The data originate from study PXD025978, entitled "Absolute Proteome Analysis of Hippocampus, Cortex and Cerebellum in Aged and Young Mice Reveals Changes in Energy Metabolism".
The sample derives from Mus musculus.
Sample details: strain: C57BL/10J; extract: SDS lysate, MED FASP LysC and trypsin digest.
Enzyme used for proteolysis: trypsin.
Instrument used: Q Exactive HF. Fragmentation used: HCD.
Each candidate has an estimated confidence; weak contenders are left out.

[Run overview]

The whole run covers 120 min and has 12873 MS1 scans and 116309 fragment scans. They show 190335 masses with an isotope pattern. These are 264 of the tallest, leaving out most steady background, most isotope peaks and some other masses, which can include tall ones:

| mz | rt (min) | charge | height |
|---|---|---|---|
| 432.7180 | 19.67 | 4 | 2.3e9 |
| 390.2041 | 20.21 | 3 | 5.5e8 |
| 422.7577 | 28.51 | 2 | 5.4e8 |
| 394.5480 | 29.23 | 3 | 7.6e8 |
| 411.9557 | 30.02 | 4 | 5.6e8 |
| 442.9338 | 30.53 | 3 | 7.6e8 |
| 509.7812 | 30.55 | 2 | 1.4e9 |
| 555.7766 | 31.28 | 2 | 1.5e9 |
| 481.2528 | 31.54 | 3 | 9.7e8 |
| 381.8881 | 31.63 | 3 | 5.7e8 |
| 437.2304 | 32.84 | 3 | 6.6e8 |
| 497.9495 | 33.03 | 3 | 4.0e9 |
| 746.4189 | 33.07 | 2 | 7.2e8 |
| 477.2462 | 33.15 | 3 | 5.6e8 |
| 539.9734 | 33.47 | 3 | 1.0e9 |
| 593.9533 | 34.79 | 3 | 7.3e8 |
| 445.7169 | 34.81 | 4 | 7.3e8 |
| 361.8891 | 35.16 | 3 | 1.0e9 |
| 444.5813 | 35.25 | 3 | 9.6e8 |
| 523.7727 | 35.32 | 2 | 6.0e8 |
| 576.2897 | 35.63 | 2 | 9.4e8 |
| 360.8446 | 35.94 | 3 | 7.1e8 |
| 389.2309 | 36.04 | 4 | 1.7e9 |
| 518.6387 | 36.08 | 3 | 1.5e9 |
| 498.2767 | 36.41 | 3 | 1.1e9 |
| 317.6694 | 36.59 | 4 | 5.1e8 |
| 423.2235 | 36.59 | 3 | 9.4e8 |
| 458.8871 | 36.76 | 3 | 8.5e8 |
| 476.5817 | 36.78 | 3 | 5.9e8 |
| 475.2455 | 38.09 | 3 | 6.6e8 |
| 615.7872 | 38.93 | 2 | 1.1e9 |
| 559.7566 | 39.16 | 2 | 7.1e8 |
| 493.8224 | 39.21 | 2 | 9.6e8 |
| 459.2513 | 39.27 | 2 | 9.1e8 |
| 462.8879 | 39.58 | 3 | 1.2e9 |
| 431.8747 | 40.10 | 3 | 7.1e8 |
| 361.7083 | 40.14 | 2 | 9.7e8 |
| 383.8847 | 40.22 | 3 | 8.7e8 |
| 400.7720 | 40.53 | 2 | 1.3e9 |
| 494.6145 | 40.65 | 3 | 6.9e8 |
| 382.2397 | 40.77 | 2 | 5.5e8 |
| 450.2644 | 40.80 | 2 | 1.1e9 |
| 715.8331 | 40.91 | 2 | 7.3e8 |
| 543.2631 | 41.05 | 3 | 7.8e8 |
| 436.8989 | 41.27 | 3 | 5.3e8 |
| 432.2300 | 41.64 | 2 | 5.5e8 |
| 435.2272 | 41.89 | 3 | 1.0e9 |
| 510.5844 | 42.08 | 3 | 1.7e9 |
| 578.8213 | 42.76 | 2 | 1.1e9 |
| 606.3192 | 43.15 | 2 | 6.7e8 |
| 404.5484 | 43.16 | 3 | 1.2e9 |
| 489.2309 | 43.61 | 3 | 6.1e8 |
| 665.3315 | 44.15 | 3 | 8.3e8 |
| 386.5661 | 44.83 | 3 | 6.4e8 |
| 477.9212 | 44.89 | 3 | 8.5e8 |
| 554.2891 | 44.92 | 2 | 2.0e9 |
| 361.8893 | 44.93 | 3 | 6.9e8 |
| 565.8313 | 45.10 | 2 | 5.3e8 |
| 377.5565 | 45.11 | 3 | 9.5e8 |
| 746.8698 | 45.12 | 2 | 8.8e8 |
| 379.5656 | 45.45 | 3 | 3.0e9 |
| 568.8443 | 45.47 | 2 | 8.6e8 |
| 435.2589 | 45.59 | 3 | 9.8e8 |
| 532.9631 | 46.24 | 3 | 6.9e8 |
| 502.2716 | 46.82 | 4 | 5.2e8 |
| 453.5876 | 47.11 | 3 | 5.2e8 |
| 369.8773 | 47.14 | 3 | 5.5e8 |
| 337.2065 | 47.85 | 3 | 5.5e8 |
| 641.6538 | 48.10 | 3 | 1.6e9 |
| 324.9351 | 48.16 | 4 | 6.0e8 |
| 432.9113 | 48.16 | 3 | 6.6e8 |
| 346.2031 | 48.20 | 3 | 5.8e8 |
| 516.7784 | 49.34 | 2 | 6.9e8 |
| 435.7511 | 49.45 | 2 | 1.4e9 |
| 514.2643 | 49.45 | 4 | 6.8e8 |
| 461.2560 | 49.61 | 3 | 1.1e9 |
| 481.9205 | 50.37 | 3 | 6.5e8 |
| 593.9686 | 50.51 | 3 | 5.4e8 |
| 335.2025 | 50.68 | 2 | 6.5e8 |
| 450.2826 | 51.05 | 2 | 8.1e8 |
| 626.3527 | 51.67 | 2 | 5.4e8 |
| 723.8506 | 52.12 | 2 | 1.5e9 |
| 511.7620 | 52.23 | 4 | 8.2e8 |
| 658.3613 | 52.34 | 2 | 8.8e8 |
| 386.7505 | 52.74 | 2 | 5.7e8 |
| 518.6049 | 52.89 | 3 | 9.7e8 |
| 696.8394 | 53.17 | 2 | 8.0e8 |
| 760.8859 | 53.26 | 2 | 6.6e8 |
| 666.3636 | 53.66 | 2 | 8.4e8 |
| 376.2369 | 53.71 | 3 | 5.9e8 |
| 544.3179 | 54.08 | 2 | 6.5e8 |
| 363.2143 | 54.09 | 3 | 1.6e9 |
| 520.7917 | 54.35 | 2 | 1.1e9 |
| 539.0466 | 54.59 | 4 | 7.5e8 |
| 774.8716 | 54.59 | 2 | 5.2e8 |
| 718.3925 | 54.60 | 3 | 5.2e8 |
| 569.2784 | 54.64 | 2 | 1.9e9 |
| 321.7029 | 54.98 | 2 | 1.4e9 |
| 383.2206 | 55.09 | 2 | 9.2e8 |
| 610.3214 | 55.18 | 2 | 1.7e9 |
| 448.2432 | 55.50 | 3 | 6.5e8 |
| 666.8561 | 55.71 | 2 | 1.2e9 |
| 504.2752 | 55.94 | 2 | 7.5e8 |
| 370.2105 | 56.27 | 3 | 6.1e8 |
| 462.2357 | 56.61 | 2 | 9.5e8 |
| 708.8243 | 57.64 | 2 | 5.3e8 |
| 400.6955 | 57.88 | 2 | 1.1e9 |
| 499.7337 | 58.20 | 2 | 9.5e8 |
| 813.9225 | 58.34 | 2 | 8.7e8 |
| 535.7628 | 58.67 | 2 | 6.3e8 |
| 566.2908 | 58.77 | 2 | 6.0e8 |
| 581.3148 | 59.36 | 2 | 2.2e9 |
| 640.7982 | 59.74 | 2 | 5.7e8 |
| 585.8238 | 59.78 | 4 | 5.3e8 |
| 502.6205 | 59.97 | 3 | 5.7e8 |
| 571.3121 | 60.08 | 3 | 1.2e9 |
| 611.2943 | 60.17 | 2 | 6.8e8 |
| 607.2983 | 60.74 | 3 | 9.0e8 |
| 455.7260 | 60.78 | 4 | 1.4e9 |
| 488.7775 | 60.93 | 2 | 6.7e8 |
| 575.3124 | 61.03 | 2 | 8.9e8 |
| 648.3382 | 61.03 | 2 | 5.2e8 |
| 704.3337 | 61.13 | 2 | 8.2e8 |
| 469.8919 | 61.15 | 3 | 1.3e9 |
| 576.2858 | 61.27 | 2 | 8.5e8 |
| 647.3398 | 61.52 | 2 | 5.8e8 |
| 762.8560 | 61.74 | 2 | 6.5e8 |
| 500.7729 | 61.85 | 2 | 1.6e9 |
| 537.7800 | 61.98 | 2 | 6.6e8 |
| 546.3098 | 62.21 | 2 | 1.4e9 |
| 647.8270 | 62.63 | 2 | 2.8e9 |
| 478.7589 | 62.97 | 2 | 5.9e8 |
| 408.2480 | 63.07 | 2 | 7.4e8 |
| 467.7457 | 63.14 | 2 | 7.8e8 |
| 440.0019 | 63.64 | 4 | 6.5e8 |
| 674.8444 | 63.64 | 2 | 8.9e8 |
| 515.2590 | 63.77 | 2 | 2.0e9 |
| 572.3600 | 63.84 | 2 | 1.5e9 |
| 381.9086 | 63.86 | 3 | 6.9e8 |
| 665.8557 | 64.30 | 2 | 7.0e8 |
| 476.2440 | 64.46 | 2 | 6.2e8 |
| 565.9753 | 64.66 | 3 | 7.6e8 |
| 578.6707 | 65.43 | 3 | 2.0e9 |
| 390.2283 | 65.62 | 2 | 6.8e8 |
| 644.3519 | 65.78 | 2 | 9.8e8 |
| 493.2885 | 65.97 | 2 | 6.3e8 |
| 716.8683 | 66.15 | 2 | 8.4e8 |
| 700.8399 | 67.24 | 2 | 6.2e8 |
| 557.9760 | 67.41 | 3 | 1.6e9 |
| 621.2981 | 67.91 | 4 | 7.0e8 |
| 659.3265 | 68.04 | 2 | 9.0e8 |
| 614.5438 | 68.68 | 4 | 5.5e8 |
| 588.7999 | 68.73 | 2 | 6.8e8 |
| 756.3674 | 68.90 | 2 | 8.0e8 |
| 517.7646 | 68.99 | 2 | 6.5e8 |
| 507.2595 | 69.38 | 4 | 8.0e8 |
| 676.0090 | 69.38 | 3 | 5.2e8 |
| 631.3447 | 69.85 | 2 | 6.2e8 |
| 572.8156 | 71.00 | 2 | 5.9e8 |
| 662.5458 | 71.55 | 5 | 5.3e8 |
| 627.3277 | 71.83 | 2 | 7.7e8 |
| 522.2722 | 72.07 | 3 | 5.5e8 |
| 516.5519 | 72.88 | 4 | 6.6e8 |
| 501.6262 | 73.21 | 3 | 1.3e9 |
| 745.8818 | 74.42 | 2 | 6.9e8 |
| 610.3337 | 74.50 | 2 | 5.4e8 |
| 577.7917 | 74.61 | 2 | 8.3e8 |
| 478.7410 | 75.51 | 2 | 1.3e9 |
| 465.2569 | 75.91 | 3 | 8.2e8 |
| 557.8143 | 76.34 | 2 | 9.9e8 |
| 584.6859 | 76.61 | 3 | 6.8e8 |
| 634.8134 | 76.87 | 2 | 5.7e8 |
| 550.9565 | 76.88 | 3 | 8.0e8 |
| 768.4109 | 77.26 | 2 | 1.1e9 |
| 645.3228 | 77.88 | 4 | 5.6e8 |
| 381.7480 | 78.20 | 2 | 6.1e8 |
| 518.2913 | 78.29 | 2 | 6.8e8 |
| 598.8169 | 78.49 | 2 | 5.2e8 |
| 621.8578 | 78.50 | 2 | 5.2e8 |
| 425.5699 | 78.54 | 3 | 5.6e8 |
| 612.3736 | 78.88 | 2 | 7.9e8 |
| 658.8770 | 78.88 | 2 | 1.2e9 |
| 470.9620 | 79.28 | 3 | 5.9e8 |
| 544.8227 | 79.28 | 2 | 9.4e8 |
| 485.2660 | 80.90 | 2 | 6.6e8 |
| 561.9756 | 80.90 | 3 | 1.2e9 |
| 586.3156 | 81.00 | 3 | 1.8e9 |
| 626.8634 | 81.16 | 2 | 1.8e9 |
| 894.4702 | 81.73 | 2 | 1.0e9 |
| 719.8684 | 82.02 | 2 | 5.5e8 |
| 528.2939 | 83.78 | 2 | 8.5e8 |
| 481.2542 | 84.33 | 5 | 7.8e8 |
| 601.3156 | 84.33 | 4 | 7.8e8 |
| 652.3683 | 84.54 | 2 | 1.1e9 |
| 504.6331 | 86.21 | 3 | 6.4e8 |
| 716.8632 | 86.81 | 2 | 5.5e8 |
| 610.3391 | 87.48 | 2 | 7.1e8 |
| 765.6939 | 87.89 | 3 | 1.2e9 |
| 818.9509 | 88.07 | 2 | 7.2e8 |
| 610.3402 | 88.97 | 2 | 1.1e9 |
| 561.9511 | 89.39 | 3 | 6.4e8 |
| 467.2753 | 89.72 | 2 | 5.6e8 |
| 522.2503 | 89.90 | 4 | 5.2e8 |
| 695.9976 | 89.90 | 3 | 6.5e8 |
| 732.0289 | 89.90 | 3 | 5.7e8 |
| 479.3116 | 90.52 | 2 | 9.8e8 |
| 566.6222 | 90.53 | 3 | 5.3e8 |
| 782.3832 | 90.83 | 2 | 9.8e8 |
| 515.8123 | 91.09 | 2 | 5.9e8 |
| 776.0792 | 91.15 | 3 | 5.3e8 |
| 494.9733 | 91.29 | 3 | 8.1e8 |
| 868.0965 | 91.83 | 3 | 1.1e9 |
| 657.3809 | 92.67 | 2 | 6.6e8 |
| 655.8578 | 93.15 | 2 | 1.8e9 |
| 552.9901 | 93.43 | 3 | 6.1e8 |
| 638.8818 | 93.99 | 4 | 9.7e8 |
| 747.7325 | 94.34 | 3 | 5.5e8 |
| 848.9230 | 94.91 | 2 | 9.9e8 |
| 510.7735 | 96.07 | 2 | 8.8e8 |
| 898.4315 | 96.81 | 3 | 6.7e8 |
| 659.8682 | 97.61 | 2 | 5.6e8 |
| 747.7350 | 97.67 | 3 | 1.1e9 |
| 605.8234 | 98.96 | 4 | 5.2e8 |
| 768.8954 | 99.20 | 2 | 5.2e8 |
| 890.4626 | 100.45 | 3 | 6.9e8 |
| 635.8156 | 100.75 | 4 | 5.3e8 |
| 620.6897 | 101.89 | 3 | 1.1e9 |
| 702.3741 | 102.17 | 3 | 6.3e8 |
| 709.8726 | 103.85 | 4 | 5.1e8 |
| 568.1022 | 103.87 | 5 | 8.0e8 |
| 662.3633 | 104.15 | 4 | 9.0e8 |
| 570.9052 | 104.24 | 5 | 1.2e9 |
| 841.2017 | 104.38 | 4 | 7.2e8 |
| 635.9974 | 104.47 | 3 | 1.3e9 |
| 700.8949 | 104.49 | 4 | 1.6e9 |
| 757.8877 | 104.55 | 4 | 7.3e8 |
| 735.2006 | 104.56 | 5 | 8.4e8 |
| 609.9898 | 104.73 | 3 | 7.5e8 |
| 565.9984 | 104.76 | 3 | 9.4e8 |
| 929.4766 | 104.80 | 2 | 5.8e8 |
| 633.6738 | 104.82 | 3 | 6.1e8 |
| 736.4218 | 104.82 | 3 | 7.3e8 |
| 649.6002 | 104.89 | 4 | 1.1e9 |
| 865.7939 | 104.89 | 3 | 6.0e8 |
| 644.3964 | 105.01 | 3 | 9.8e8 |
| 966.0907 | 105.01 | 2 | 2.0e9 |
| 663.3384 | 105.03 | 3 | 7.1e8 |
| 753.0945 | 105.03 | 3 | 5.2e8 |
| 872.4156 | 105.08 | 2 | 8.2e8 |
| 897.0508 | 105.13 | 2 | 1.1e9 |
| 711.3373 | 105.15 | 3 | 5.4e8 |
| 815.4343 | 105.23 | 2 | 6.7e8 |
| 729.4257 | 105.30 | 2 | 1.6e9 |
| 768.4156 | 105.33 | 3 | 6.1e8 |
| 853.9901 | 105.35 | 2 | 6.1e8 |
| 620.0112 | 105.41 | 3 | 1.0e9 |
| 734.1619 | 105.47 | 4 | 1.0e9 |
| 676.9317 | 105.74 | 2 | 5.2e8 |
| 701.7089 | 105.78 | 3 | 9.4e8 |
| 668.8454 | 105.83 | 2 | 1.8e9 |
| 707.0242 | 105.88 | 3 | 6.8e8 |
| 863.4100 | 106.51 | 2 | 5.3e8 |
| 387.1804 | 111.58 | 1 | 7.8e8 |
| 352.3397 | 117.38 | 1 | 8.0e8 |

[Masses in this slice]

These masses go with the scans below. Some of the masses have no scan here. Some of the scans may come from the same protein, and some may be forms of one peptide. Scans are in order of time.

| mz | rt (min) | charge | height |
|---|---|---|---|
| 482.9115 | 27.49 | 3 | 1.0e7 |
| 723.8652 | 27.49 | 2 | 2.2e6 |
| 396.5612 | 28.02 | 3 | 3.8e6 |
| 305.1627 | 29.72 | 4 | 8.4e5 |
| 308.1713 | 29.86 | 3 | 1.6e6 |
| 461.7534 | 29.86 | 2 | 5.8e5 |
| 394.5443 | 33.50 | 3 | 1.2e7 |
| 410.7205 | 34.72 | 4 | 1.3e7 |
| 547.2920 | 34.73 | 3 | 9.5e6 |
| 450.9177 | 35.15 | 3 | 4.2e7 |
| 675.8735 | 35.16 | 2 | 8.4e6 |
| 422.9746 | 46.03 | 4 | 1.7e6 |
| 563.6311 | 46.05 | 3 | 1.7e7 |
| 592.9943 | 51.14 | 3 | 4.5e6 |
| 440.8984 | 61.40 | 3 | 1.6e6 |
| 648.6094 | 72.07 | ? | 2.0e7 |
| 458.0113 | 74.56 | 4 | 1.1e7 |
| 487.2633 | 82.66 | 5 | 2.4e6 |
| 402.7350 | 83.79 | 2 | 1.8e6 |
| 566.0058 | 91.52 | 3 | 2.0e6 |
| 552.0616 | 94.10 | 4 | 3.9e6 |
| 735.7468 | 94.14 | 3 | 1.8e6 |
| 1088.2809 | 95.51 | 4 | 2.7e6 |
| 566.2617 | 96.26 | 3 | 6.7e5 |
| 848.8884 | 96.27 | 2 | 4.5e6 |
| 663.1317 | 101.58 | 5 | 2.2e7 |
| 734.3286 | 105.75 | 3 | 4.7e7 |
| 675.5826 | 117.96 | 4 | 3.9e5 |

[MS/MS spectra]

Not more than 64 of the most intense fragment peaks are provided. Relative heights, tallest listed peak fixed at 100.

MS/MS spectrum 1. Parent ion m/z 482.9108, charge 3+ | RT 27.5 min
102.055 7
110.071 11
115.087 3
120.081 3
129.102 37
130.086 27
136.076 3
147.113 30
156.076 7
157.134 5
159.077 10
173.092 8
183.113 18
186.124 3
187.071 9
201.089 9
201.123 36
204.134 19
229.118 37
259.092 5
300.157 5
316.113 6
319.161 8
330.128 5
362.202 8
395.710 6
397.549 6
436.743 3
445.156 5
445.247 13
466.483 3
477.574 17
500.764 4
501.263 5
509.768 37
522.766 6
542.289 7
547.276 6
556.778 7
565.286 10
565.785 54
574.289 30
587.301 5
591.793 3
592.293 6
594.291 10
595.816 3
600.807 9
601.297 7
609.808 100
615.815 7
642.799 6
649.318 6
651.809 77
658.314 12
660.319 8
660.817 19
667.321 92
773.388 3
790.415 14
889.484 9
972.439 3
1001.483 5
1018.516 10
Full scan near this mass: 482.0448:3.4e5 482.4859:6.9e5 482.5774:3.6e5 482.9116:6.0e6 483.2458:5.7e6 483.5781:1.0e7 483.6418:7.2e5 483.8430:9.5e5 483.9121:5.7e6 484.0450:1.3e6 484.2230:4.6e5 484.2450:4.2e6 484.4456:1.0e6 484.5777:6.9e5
Possible identities:
  LDAEEVSRGQGTGK, probability 0.99
Peak annotations: 102.055: immonium E, 129.102: y1-H2O, 130.086: y1-NH3, 147.113: y1, 159.077: internal GT, 173.092: y4-NH3++, 186.124: y2-H2O, 187.071: internal DA, 201.089: internal AE, 201.123: a2, 204.134: y2, 229.118: b2, 259.092: internal EE, 300.157: b3, 316.113: internal DAE, 330.128: internal AEE, 362.202: y4, 395.710: y8++, 445.156: internal DAEE, 445.247: y9++, 500.764: y10-H2O++, 509.768: y10++, 565.286: y11-H2O++, 574.289: y11++, 600.807: y12-H2O++, 601.297: y12-NH3++, 609.808: y12++, 658.314: y13-H2O++, 667.321: y13++, 773.388: y8-NH3, 790.415: y8, 889.484: y9

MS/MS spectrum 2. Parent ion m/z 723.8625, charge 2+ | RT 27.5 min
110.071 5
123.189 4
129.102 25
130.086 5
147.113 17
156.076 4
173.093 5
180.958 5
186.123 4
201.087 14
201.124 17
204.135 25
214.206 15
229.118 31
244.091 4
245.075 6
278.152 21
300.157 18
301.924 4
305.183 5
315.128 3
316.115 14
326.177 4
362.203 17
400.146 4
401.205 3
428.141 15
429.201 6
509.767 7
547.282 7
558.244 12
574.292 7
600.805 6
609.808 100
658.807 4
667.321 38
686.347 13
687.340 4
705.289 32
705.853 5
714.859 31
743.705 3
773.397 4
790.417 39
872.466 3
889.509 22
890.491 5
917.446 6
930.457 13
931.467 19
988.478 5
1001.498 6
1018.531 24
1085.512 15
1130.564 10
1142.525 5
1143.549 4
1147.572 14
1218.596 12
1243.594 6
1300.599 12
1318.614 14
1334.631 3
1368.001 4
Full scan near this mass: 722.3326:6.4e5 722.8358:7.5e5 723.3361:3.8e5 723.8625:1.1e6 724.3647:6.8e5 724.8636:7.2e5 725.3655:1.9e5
The same neutral mass as scan 1, in a different charge state and at about the same time. The peaks in common include that scan's y1, y2, y4, y8, y10++, y11++, y12++ and y13++.
Possible identities:
  LDAEEVSRGQGTGK, probability 0.99
Peak annotations: 129.102: y1-H2O, 130.086: y1-NH3, 147.113: y1, 173.093: internal AE-CO, 186.123: y2-H2O, 201.087: internal AE, 201.124: a2, 204.135: y2, 229.118: b2, 300.157: b3, 305.183: y3, 316.115: internal DAE, 362.203: y4, 401.205: a4, 429.201: b4, 509.767: y10++, 547.282: y6, 558.244: b5, 574.292: y11++, 600.805: y12-H2O++, 609.808: y12++, 658.807: y13-NH3++, 667.321: y13++, 714.859: prec-H2O++, 773.397: y8-NH3, 790.417: y8, 872.466: y9-NH3, 1001.498: y10-NH3, 1018.531: y10, 1085.512: b10, 1147.572: y11, 1218.596: y12, 1243.594: b12, 1300.599: b13

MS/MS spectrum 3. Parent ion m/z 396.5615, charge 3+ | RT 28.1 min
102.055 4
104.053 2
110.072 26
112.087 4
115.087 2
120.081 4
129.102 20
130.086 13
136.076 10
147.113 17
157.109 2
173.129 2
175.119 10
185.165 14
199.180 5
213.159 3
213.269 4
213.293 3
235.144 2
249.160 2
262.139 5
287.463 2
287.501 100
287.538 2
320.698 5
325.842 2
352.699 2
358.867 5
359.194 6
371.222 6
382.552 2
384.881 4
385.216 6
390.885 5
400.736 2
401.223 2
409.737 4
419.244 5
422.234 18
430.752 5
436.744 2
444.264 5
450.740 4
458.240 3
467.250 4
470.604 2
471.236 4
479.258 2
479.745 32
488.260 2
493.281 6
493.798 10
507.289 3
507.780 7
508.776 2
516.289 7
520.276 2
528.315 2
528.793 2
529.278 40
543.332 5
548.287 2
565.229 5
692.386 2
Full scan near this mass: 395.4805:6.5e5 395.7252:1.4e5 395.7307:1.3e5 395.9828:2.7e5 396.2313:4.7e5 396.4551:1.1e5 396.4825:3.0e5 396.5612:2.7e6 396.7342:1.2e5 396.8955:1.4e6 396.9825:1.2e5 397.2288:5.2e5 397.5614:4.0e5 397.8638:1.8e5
Possible identities:
  LVDRREMLR, probability 0.99
Peak annotations: 102.055: immonium E, 104.053: immonium M, 112.087: immonium R-NH3, 157.109: y1-H2O, 175.119: y1, 185.165: a2, 213.159: b2, 287.501: y6+++, 320.698: b5++, 325.842: y7+++, 352.699: y5++, 358.867: y8+++, 385.216: b6++, 390.885: prec-NH3+++, 419.244: y3, 422.234: y6-NH3++, 430.752: y6++, 450.740: b7++, 479.258: y7-H2O++, 479.745: y7-NH3++, 488.260: y7++, 507.289: b8++, 528.793: y8-H2O++, 529.278: y8-NH3++, 548.287: y4

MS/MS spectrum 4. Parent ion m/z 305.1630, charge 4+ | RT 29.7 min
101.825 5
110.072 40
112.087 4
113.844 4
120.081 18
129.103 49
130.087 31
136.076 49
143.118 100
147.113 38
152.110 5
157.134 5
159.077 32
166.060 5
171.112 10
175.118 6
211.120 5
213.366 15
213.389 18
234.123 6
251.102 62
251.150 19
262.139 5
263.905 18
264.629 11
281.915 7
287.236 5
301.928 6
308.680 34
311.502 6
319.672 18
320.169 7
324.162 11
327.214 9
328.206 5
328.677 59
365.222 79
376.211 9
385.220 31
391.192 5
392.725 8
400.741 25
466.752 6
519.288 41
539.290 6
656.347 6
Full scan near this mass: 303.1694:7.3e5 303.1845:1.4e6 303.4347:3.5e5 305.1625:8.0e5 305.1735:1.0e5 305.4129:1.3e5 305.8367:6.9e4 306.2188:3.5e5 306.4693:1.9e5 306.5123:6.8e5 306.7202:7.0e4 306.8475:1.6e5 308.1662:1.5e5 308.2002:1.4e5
Possible identities:
  GLDYLHSERK, probability 0.99
Peak annotations: 110.072: immonium H, 112.087: immonium R-NH3, 129.103: y1-H2O, 130.087: y1-NH3, 136.076: immonium Y, 143.118: a2, 147.113: y1, 152.110: y2++, 171.112: b2, 251.150: internal LH, 311.502: y7+++, 319.672: y5-H2O++, 328.677: y5++, 376.211: y6-H2O++, 385.220: y6++, 466.752: y7++, 519.288: y4, 656.347: y5

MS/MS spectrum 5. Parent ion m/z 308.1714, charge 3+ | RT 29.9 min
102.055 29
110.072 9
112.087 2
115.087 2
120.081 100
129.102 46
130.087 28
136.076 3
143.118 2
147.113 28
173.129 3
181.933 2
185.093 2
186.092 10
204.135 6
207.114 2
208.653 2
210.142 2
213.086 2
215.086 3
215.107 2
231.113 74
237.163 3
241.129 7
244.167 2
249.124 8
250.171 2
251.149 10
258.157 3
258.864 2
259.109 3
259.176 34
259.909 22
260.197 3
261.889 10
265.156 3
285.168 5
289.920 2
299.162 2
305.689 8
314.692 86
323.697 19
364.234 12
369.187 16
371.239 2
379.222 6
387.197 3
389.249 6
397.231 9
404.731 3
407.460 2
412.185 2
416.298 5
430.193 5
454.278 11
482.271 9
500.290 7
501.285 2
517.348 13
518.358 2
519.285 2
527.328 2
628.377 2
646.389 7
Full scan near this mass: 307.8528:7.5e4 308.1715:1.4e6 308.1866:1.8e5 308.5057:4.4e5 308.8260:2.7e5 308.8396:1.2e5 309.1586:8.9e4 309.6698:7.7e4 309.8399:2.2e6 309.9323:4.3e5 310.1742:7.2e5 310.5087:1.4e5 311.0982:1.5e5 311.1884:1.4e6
Possible identities:
  EFETRLK, probability 0.99
Peak annotations: 102.055: a1, 112.087: immonium R-NH3, 120.081: immonium F, 129.102: y1-H2O, 130.087: y1-NH3, 147.113: y1, 208.653: y3++, 249.124: a2, 250.171: y4-H2O++, 258.157: internal TR, 259.109: b2-H2O, 259.176: y4++, 260.197: y2, 265.156: y6+++, 314.692: y5-H2O++, 323.697: y5++, 369.187: internal ETR-H2O, 371.239: internal TRL, 387.197: internal ETR, 397.231: y6++, 416.298: y3, 517.348: y4, 628.377: y5-H2O, 646.389: y5

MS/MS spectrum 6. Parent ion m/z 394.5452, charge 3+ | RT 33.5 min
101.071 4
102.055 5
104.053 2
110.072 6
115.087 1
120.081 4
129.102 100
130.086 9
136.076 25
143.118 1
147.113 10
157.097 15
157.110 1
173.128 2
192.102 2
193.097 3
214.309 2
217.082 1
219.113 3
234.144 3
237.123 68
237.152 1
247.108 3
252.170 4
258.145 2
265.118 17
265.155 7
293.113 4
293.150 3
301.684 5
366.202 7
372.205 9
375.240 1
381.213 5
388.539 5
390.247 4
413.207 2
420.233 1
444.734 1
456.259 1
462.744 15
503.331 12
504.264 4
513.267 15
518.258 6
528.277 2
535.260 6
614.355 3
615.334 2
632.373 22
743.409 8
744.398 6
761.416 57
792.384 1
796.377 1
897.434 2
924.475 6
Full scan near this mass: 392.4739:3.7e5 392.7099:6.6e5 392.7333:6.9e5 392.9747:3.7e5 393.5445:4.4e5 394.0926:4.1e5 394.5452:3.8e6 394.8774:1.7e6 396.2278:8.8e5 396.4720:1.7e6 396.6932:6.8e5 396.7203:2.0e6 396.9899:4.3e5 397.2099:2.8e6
Possible identities:
  GVTYEELRSK, probability 0.99
Peak annotations: 102.055: immonium E, 129.102: a2, 130.086: y1-NH3, 136.076: immonium Y, 147.113: y1, 157.097: b2, 234.144: y2, 237.123: internal TY-CO, 247.108: internal TY-H2O, 252.170: y4++, 258.145: b3, 265.118: internal TY, 293.113: internal YE, 372.205: y6-H2O++, 381.213: y6++, 388.539: prec-H2O+++, 390.247: y3, 462.744: y7++, 503.331: y4, 504.264: y8-H2O++, 513.267: y8++, 518.258: b9++, 528.277: internal EELR, 632.373: y5, 743.409: y6-H2O, 761.416: y6, 792.384: b7, 924.475: y7

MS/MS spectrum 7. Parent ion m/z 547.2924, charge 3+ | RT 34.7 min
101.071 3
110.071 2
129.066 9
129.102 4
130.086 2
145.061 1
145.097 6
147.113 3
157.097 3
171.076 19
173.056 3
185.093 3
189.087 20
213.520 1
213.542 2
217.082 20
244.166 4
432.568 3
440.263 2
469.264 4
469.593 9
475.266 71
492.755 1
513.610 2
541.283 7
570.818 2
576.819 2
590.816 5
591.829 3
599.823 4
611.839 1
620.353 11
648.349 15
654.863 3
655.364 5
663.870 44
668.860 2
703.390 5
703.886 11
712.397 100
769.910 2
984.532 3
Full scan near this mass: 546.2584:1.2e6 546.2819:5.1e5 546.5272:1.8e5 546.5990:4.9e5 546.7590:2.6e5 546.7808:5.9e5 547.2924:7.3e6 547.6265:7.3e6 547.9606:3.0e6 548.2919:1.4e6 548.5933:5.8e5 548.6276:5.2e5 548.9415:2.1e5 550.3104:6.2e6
Possible identities:
  TDPSVRPMQERVPK, probability 0.99
Peak annotations: 101.071: immonium Q, 129.102: y1-H2O, 130.086: y1-NH3, 147.113: y1, 157.097: internal PS-CO, 185.093: internal PS, 189.087: a2, 217.082: b2, 244.166: y2, 440.263: internal PSVR, 475.266: y12+++, 513.610: y13+++, 541.283: prec-H2O+++, 570.818: y9++, 611.839: y10-NH3++, 620.353: y10++, 654.863: y11-H2O++, 655.364: y11-H2O++ M+1, 663.870: y11++, 703.390: y12-H2O++, 703.886: y12-NH3++, 712.397: y12++, 769.910: y13++, 984.532: y8

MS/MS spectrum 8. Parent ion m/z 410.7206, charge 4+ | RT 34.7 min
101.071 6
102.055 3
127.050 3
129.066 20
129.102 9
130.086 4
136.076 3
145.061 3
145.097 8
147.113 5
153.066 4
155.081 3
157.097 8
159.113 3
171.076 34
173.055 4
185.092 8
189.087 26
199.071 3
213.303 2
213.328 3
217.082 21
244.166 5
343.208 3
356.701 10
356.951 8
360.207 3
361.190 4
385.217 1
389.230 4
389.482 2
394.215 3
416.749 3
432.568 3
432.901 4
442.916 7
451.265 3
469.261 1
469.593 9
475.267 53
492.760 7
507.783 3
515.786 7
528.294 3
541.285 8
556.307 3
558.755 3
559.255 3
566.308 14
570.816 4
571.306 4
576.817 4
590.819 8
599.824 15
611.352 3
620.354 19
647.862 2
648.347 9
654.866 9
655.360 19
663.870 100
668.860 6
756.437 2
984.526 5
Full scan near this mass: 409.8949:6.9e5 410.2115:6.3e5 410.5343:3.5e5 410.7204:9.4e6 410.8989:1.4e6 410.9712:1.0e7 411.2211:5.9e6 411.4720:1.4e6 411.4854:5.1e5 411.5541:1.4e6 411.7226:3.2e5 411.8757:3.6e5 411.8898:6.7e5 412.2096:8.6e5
Same neutral mass as scan 7, in a different charge state and at about the same time. Shared peaks include that scan's b2, y1, y2, y8, y9++, y10++, y11++ and y12+++.
Possible identities:
  TDPSVRPMQERVPK, probability 0.99
Peak annotations: 101.071: immonium Q, 102.055: immonium E, 129.102: y1-H2O, 130.086: y1-NH3, 147.113: y1, 157.097: internal PS-CO, 185.092: internal PS, 189.087: a2, 199.071: b2-H2O, 217.082: b2, 244.166: y2, 343.208: internal SVR, 356.701: y12++++, 356.951: y12++++ M+1, 385.217: internal ERV, 442.916: y11+++, 475.267: y12+++, 570.816: y9++, 611.352: y5-NH3, 620.354: y10++, 654.866: y11-H2O++, 655.360: y11-NH3++, 663.870: y11++, 756.437: y6, 984.526: y8

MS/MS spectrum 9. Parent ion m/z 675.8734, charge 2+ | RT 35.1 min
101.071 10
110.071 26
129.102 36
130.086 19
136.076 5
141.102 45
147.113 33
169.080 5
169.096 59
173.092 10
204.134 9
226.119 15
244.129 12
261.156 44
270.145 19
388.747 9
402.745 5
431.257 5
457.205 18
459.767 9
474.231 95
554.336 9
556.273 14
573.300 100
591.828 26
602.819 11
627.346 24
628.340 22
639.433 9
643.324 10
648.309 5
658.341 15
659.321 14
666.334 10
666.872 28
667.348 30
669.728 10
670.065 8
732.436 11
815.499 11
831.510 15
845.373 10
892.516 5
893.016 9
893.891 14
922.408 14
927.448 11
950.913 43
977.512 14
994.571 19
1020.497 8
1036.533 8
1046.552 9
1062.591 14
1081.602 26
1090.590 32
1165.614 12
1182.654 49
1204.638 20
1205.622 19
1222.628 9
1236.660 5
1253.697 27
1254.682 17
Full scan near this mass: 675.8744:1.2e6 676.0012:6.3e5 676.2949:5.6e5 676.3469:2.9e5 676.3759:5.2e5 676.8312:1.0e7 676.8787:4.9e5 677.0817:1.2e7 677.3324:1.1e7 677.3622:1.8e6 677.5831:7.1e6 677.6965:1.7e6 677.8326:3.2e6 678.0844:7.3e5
Possible identities:
  PATSYVRTTINK, probability 0.99
Peak annotations: 129.102: y1-H2O, 130.086: y1-NH3, 136.076: immonium Y, 141.102: a2, 147.113: y1, 169.096: b2, 173.092: internal AT, 244.129: y2-NH3, 261.156: y2, 270.145: b3, 591.828: y10++, 602.819: b11++, 627.346: y11++, 666.872: prec-H2O++, 732.436: y6, 831.510: y7, 977.512: b9, 994.571: y8, 1062.591: a10, 1081.602: y9, 1090.590: b10, 1165.614: y10-NH3, 1182.654: y10, 1204.638: b11, 1236.660: y11-NH3, 1253.697: y11

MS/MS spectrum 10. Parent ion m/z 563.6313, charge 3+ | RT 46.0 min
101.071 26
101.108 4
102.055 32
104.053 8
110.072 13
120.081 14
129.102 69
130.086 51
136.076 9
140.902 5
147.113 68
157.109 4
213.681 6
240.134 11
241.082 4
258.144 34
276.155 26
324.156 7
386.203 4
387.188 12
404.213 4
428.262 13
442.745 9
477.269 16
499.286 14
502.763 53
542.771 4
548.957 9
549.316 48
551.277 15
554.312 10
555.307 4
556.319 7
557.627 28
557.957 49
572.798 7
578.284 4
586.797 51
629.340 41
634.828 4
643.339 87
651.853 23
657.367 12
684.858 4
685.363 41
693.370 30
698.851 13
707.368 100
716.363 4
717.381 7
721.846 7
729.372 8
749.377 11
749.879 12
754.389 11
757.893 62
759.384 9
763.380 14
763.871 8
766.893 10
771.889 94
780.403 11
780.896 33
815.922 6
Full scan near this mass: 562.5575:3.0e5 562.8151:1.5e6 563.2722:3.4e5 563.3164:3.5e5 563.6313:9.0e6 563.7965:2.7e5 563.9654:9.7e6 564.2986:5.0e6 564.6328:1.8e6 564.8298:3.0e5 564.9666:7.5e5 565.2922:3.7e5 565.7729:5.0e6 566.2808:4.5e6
Possible identities:
  RTGIQEMREALQEK, probability 0.99
Peak annotations: 101.071: immonium Q, 101.108: immonium K, 102.055: immonium E, 104.053: immonium M, 129.102: y1-H2O, 130.086: y1-NH3, 147.113: y1, 258.144: y2-H2O, 276.155: y2, 386.203: y3-H2O, 387.188: y3-NH3, 404.213: y3, 428.262: b4, 499.286: y4-H2O, 502.763: y8++, 551.277: b9++, 556.319: b5, 557.627: prec-H2O+++, 557.957: prec-NH3+++, 578.284: b10-NH3++, 586.797: b10++, 634.828: b11-NH3++, 643.339: b11++, 657.367: a6, 685.363: b6, 698.851: b12-NH3++, 707.368: b12++, 716.363: y12++, 717.381: y6, 757.893: y13-H2O++, 763.380: b13-NH3++, 766.893: y13++, 771.889: b13++

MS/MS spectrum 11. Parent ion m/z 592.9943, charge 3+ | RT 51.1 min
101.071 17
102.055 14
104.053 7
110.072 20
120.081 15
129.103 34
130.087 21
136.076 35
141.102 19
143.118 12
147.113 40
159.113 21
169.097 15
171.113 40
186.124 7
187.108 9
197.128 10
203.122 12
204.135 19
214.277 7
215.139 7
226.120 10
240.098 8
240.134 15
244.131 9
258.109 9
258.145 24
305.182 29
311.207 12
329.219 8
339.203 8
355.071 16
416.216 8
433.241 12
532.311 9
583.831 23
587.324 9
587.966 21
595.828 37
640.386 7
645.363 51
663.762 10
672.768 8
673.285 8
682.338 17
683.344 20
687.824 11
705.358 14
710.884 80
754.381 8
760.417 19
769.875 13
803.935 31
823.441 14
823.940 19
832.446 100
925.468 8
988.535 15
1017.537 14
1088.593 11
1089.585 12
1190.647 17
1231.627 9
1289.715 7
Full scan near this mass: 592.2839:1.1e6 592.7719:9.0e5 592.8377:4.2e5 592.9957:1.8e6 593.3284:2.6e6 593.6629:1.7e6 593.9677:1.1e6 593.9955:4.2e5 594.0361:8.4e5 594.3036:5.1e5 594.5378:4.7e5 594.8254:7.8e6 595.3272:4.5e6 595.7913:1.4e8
Possible identities:
  IGSVMVTTSRNVVQTGK, probability 0.99
Peak annotations: 101.071: immonium Q, 104.053: immonium M, 129.103: y1-H2O, 130.087: y1-NH3, 143.118: a2, 147.113: y1, 171.113: b2, 186.124: y2-H2O, 187.108: y2-NH3, 204.135: y2, 226.120: internal GSV-H2O, 240.134: b3-H2O, 244.131: internal GSV, 258.145: b3, 305.182: y3, 339.203: b4-H2O, 416.216: y4-NH3, 433.241: y4, 532.311: y5, 587.324: b6, 595.828: y11++, 645.363: y12++, 710.884: y13++, 760.417: y14++, 803.935: y15++, 823.441: y16-H2O++, 823.940: y16-NH3++, 832.446: y16++, 1190.647: y11, 1289.715: y12

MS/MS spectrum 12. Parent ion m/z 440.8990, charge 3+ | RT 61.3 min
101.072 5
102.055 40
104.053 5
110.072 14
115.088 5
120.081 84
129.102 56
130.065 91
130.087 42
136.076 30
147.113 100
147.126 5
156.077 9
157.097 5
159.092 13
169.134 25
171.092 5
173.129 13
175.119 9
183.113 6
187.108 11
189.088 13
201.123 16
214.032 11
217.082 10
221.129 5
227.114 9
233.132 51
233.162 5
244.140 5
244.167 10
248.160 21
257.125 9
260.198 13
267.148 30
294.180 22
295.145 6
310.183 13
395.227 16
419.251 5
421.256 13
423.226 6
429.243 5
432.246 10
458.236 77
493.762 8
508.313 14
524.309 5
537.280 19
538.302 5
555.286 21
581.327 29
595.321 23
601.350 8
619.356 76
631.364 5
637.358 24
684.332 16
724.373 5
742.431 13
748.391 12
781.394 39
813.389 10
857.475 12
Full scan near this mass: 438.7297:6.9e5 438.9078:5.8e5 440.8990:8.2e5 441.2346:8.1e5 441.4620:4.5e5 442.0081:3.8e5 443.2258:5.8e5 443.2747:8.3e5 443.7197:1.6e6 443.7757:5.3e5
Possible identities:
  SRVDPEELFTK, probability 0.99
Peak annotations: 102.055: immonium E, 120.081: immonium F, 129.102: y1-H2O, 130.087: y1-NH3, 147.113: y1, 227.114: b2-NH3, 244.140: b2, 248.160: y2, 395.227: y3, 423.226: y7-H2O++, 458.236: b4, 508.313: y4, 537.280: b5-H2O, 555.286: b5, 637.358: y5, 684.332: b6, 748.391: y6-H2O

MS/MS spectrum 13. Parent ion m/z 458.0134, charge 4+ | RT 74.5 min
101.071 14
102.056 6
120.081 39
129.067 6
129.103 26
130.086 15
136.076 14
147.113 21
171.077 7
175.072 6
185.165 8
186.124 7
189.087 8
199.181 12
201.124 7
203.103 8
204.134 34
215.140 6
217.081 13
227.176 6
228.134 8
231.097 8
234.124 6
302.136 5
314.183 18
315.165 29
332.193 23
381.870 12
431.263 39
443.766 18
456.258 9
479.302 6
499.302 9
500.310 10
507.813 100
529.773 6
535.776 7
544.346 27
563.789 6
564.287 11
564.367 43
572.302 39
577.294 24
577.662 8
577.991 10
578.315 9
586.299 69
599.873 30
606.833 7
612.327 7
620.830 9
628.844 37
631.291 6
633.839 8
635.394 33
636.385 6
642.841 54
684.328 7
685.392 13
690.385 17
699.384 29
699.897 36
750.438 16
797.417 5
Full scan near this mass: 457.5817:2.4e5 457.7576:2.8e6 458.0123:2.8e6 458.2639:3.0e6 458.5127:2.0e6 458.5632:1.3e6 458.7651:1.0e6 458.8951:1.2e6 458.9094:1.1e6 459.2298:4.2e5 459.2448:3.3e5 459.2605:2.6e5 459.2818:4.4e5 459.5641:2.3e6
Possible identities:
  TDITEAALGALRQSRVK, probability 0.99
Peak annotations: 101.071: immonium Q, 102.056: immonium E, 129.103: y1-H2O, 130.086: y1-NH3, 147.113: y1, 189.087: a2, 217.081: b2, 302.136: internal TEA, 479.302: y8++, 499.302: y9-NH3++, 507.813: y9++, 599.873: y11++, 606.833: b12++, 631.291: b6, 635.394: y12++, 750.438: y14++

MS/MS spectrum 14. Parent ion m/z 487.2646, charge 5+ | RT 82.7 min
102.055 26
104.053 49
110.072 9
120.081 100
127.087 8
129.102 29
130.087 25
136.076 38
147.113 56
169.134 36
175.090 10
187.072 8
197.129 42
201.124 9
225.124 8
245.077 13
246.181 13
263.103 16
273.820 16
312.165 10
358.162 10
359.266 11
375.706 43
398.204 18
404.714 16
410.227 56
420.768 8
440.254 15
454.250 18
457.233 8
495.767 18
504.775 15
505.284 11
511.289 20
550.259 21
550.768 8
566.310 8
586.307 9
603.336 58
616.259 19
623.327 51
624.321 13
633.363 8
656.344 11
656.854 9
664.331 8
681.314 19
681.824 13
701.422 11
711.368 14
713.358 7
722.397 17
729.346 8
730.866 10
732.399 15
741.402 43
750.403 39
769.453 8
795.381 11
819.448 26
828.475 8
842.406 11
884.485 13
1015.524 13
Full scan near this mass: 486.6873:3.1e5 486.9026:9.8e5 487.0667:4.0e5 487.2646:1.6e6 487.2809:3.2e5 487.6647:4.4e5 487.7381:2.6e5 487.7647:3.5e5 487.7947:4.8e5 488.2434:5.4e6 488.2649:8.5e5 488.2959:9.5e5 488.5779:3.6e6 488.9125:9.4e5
Possible identities:
  KPGDLSDELRISLGMPVGPNAHK isolated at M+1, probability 0.90
Peak annotations: 102.055: immonium E, 104.053: immonium M, 110.072: immonium H, 129.102: y1-H2O, 130.087: y1-NH3, 147.113: y1, 273.820: y8+++, 312.165: y6++, 358.162: internal DEL, 398.204: b4, 410.227: y8++, 511.289: b5, 566.310: y5, 623.327: y6, 656.344: b12++, 713.358: b7, 722.397: y7, 732.399: b14-H2O++, 741.402: b14++, 819.448: y8

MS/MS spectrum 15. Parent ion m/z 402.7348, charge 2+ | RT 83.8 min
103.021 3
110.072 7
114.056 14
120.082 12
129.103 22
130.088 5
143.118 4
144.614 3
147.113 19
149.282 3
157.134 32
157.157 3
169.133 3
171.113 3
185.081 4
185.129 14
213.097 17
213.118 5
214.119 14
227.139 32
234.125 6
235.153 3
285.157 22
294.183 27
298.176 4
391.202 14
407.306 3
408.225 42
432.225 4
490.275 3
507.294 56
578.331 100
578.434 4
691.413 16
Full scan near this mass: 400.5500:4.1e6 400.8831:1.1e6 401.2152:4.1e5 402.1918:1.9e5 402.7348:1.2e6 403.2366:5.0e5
Possible identities:
  [Acetyl]-ALAVNFK, probability 0.99
Peak annotations: 114.056: b1, 120.082: immonium F, 129.103: y1-H2O, 130.088: y1-NH3, 143.118: internal AV-CO, 147.113: y1, 157.134: internal LA-CO, 171.113: internal AV, 185.129: internal LA, 214.119: internal VN, 227.139: b2, 285.157: internal AVN, 294.183: y2, 298.176: b3, 391.202: y3-NH3, 408.225: y3, 432.225: internal AVNF, 490.275: y4-NH3, 507.294: y4, 578.331: y5, 691.413: y6

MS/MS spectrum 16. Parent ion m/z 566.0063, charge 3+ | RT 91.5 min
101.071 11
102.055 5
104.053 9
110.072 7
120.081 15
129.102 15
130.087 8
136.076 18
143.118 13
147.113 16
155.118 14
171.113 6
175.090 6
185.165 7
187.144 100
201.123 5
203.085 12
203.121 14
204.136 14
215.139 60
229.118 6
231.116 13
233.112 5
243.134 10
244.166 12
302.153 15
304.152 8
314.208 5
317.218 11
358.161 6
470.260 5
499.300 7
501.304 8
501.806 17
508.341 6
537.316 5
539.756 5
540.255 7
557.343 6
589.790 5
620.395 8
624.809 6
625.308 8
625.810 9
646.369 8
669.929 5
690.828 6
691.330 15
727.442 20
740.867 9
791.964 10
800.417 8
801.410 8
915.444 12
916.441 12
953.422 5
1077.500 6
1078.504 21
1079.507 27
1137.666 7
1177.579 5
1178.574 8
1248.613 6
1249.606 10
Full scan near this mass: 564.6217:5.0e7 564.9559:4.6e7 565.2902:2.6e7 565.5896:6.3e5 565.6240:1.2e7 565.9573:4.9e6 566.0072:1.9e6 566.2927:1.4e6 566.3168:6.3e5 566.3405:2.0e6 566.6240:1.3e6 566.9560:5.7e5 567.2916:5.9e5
Possible identities:
  LEDVVIDRNLLVLGK, probability 0.99
Peak annotations: 102.055: immonium E, 129.102: y1-H2O, 130.087: y1-NH3, 147.113: y1, 204.136: y2, 215.139: a2, 243.134: b2, 317.218: y3, 358.161: b3, 620.395: y11++, 669.929: y12++, 727.442: y13++, 791.964: y14++

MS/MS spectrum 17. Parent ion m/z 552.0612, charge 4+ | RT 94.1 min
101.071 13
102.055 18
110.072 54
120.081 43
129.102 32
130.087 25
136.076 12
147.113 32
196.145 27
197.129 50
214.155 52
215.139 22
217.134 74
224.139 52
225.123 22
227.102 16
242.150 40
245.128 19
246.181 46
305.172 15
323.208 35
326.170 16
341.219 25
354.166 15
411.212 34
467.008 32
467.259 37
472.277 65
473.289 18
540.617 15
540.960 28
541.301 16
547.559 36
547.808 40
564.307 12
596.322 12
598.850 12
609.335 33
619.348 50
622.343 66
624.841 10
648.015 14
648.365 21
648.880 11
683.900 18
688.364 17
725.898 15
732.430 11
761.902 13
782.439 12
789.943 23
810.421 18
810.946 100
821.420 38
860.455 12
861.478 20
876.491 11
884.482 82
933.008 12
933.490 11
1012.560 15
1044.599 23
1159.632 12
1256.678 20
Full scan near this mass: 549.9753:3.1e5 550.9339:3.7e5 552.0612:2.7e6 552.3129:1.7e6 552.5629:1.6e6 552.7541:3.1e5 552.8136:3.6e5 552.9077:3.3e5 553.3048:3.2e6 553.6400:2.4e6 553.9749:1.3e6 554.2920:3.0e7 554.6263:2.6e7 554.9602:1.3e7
Possible identities:
  QLVPFGLVRFGVAPDHPEVK, probability 0.99
Peak annotations: 101.071: a1, 102.055: immonium E, 110.072: immonium H, 120.081: immonium F, 129.102: y1-H2O, 130.087: y1-NH3, 147.113: y1, 197.129: internal VP, 214.155: a2, 217.134: internal PF-CO, 224.139: b2-H2O, 225.123: b2-NH3, 227.102: internal PE, 242.150: b2, 245.128: internal PF, 246.181: y2, 305.172: y5++, 323.208: b3-H2O, 326.170: internal PEV, 341.219: b3, 411.212: y7++, 467.008: y17++++, 467.259: y17++++ M+1, 472.277: y4, 547.559: prec-H2O++++, 547.808: prec-NH3++++, 598.850: b11-H2O++, 609.335: y5, 622.343: y17+++, 648.880: b12-NH3++, 683.900: b13-H2O++, 725.898: y13++, 732.430: b14-H2O++, 782.439: y14++, 789.943: b15-H2O++, 810.946: y15++, 821.420: y7, 884.482: y16++, 933.008: y17++

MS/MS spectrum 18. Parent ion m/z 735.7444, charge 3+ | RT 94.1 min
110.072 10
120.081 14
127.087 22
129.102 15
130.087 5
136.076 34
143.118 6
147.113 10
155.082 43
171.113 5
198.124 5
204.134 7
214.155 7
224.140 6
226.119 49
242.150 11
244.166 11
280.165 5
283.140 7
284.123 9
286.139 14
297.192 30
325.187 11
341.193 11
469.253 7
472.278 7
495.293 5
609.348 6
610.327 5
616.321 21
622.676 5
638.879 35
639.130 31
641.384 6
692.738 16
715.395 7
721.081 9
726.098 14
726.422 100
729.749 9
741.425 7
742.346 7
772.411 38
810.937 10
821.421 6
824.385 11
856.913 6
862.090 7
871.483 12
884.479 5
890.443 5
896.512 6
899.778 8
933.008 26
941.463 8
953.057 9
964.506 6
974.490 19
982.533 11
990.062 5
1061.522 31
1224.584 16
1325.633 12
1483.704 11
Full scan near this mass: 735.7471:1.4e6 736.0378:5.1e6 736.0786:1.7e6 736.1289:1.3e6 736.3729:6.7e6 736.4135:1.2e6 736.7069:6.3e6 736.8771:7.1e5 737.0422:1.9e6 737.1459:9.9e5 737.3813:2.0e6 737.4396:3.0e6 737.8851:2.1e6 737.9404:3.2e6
Same neutral mass as scan 17, at another charge and at about the same time. Recurring here: scan 17's b2, y1, y4, y7, y15++, y16++ and y17++.
Possible identities:
  QLVPFGLVRFGVAPDHPEVK, probability 0.90
Peak annotations: 110.072: immonium H, 120.081: immonium F, 129.102: y1-H2O, 130.087: y1-NH3, 147.113: y1, 214.155: a2, 224.140: b2-H2O, 242.150: b2, 472.278: y4, 729.749: prec-H2O+++, 741.425: b14++, 810.937: y15++, 821.421: y7, 884.479: y16++, 933.008: y17++, 974.490: y9-NH3, 982.533: y18++
Probable second peptide in the scan: GPAVGIDLGTTYSCVGVFQHGK, charge 3, m/z 736.04; its peaks: 155.082: b2, 204.134: y2, 226.119: b3, 325.187: b4, 341.193: y3, 469.253: y4, 495.293: b6, 616.321: y5, 772.411: y7, 871.483: y8, 1061.522: y10, 1224.584: y11, 1325.633: y12, 1483.704: y14

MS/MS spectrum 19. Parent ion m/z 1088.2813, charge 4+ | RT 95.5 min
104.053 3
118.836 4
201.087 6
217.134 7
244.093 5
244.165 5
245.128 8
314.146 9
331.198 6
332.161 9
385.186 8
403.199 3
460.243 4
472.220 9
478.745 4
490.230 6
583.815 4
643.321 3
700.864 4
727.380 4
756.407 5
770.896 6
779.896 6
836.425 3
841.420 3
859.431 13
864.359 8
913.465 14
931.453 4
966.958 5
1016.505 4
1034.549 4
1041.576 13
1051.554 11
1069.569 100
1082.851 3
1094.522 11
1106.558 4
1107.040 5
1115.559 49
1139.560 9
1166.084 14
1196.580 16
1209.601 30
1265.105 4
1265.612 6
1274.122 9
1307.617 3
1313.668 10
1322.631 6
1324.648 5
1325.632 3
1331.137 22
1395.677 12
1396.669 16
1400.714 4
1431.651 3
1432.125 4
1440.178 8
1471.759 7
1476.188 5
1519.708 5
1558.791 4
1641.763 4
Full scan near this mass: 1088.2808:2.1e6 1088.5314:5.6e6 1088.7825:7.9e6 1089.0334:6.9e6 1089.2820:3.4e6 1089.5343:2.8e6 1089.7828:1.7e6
Possible identities:
  EALPRYEPIPFSASMNESTPTGITDHIAQGPEPNLEESPK, probability 0.99
Peak annotations: 104.053: immonium M, 201.087: b2, 217.134: internal PF-CO, 244.093: internal NE, 244.165: y2, 245.128: internal PF, 331.198: y3, 332.161: internal PFS, 403.199: internal PFSA, 460.243: y4, 478.745: b8++, 490.230: internal PFSAS, 583.815: b10++, 643.321: internal PRYEP, 700.864: b12++, 727.380: b13-H2O++, 756.407: internal PRYEPI, 770.896: b14-H2O++, 779.896: b14++, 841.420: b7-H2O, 859.431: b7, 913.465: y8, 931.453: y17++, 966.958: b17++, 1016.505: y19++, 1041.576: a9, 1051.554: b9-H2O, 1069.569: b9, 1094.522: y31+++, 1106.558: y21-H2O++, 1107.040: y21-NH3++, 1115.559: y21++, 1139.560: y10, 1166.084: y22++, 1196.580: y11, 1209.601: y23++, 1265.105: y24-H2O++, 1265.612: y24-NH3++, 1274.122: y24++, 1307.617: y12-NH3, 1322.631: y25-NH3++, 1324.648: y12, 1331.137: y25++, 1395.677: y13, 1396.669: y26++, 1400.714: b12, 1431.651: y27-NH3++, 1440.178: y27++, 1471.759: b13, 1558.791: b14

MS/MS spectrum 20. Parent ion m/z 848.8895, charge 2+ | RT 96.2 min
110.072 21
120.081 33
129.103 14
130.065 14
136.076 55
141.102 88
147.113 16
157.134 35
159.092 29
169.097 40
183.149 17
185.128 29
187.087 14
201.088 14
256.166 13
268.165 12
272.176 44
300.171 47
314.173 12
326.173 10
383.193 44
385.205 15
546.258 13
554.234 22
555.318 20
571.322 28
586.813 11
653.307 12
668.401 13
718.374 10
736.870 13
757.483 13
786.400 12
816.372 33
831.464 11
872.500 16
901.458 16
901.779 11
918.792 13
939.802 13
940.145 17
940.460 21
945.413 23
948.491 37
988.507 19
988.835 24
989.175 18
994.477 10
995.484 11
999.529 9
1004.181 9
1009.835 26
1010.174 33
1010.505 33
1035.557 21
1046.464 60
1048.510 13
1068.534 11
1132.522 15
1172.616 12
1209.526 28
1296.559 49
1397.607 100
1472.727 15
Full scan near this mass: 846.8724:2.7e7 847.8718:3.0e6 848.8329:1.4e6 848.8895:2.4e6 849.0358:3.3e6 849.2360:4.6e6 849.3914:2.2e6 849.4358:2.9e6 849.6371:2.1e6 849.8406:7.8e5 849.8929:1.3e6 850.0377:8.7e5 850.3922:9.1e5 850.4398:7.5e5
Possible identities:
  IWTSYTEYVFCRE, probability 0.99
Peak annotations: 120.081: immonium F, 136.076: immonium Y, 159.092: immonium W, 272.176: a2, 300.171: b2, 554.234: y4, 653.307: y5, 816.372: y6, 945.413: y7, 1046.464: y8, 1209.526: y9, 1296.559: y10, 1397.607: y11
Probable second peptide in the scan: AIAELGIYPAVDPLDSTSRIM[Oxidation]DPNIVGNEHYDVARGVQK, charge 5, m/z 848.84; its peaks: 147.113: y1, 185.128: b2, 256.166: b3, 555.318: b6, 668.401: b7, 831.464: b8, 872.500: y8, 1035.557: y9, 1172.616: y10, 1472.727: y13

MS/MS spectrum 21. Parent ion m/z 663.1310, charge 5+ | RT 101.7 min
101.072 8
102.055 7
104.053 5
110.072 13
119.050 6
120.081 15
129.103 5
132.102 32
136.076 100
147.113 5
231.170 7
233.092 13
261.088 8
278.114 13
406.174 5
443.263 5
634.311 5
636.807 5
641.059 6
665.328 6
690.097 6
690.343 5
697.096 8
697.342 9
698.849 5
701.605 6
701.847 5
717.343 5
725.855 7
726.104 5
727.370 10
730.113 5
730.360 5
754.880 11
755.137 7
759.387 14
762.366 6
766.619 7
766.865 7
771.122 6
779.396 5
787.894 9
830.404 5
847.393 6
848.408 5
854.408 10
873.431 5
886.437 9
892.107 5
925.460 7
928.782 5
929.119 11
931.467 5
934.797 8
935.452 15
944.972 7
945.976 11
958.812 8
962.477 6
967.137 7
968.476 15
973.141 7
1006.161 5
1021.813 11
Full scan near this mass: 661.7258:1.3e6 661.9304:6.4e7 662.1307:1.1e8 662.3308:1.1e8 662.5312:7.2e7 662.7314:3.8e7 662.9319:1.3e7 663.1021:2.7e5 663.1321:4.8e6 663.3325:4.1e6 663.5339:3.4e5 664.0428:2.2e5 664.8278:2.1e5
Possible identities: none found

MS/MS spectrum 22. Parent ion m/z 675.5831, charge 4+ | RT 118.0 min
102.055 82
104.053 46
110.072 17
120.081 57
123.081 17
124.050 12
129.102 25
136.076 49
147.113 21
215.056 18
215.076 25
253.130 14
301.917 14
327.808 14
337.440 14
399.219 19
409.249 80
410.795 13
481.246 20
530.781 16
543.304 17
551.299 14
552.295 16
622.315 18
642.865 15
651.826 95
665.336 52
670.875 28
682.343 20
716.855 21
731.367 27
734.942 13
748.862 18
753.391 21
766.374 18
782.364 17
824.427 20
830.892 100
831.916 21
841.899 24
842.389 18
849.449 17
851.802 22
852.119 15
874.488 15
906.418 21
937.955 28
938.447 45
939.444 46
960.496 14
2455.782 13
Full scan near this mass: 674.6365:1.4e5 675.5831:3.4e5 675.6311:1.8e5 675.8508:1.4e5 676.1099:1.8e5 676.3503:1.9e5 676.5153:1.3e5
Possible identities: no confident match

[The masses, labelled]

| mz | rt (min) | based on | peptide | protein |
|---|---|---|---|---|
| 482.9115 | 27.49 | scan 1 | LDAEEVSRGQGTGK | Fdxr |
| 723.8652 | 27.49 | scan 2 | LDAEEVSRGQGTGK | Fdxr |
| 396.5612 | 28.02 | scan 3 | LVDRREMLR | Fdxr |
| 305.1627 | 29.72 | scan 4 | GLDYLHSERK | Stk25 |
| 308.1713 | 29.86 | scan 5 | EFETRLK | Sf3b2 |
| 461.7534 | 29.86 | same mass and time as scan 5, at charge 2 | EFETRLK | Sf3b2 |
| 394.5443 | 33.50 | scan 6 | GVTYEELRSK | Ociad1 |
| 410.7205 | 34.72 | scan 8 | TDPSVRPMQERVPK | Ociad1 |
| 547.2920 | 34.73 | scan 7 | TDPSVRPMQERVPK | Ociad1 |
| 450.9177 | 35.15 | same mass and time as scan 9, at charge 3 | PATSYVRTTINK | Rpl28 |
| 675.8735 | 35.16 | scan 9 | PATSYVRTTINK | Rpl28 |
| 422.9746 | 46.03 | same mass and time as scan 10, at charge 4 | RTGIQEMREALQEK | Sf3b2 |
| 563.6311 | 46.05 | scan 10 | RTGIQEMREALQEK | Sf3b2 |
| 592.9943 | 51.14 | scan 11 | IGSVMVTTSRNVVQTGK | Avl9 |
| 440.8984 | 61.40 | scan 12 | SRVDPEELFTK | Stk25 |
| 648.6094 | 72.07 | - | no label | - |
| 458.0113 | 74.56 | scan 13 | TDITEAALGALRQSRVK | Fdxr |
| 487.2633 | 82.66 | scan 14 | KPGDLSDELRISLGMPVGPNAHK isolated at M+1 | Sf3b2 |
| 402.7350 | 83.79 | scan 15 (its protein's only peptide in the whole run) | [Acetyl]-ALAVNFK | Nxt2 (rests on one peptide) |
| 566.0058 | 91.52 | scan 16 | LEDVVIDRNLLVLGK | Mertk |
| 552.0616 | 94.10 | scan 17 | QLVPFGLVRFGVAPDHPEVK | Fdxr |
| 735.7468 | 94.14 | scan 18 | QLVPFGLVRFGVAPDHPEVK | Fdxr |
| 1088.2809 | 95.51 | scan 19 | EALPRYEPIPFSASMNESTPTGITDHIAQGPEPNLEESPK | Ociad1 |
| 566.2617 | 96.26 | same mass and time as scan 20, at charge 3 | IWTSYTEYVFCRE | Kctd12 |
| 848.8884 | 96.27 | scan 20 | IWTSYTEYVFCRE | Kctd12 |
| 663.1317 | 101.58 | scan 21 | no label | - |
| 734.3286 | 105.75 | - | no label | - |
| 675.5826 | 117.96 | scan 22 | no label | - |

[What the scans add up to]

- Scans 1, 2, 3, 13, 17 and 18: 4 peptides of NADPH:adrenodoxin oxidoreductase, mitochondrial (Fdxr, Q61578). These scans cover residues 74-93, 208-224, 464-477 and 482-490 of its 494 residues.
- Scans 4 and 12: 2 peptides of Serine/threonine-protein kinase 25 (Stk25, Q9Z2W1). These scans cover residues 12-22 and 127-136 of its 426 residues.
- Scans 5, 10 and 14: 3 peptides of Splicing factor 3B subunit 2 (Sf3b2, Q3UJB0). These scans cover residues 513-526, 579-585 and 588-610 of its 878 residues.
- Scans 6, 7, 8 and 19: 3 peptides of OCIA domain-containing protein 1 (Ociad1, Q9CRD0). These scans cover residues 156-195, 198-207 and 220-233 of its 247 residues.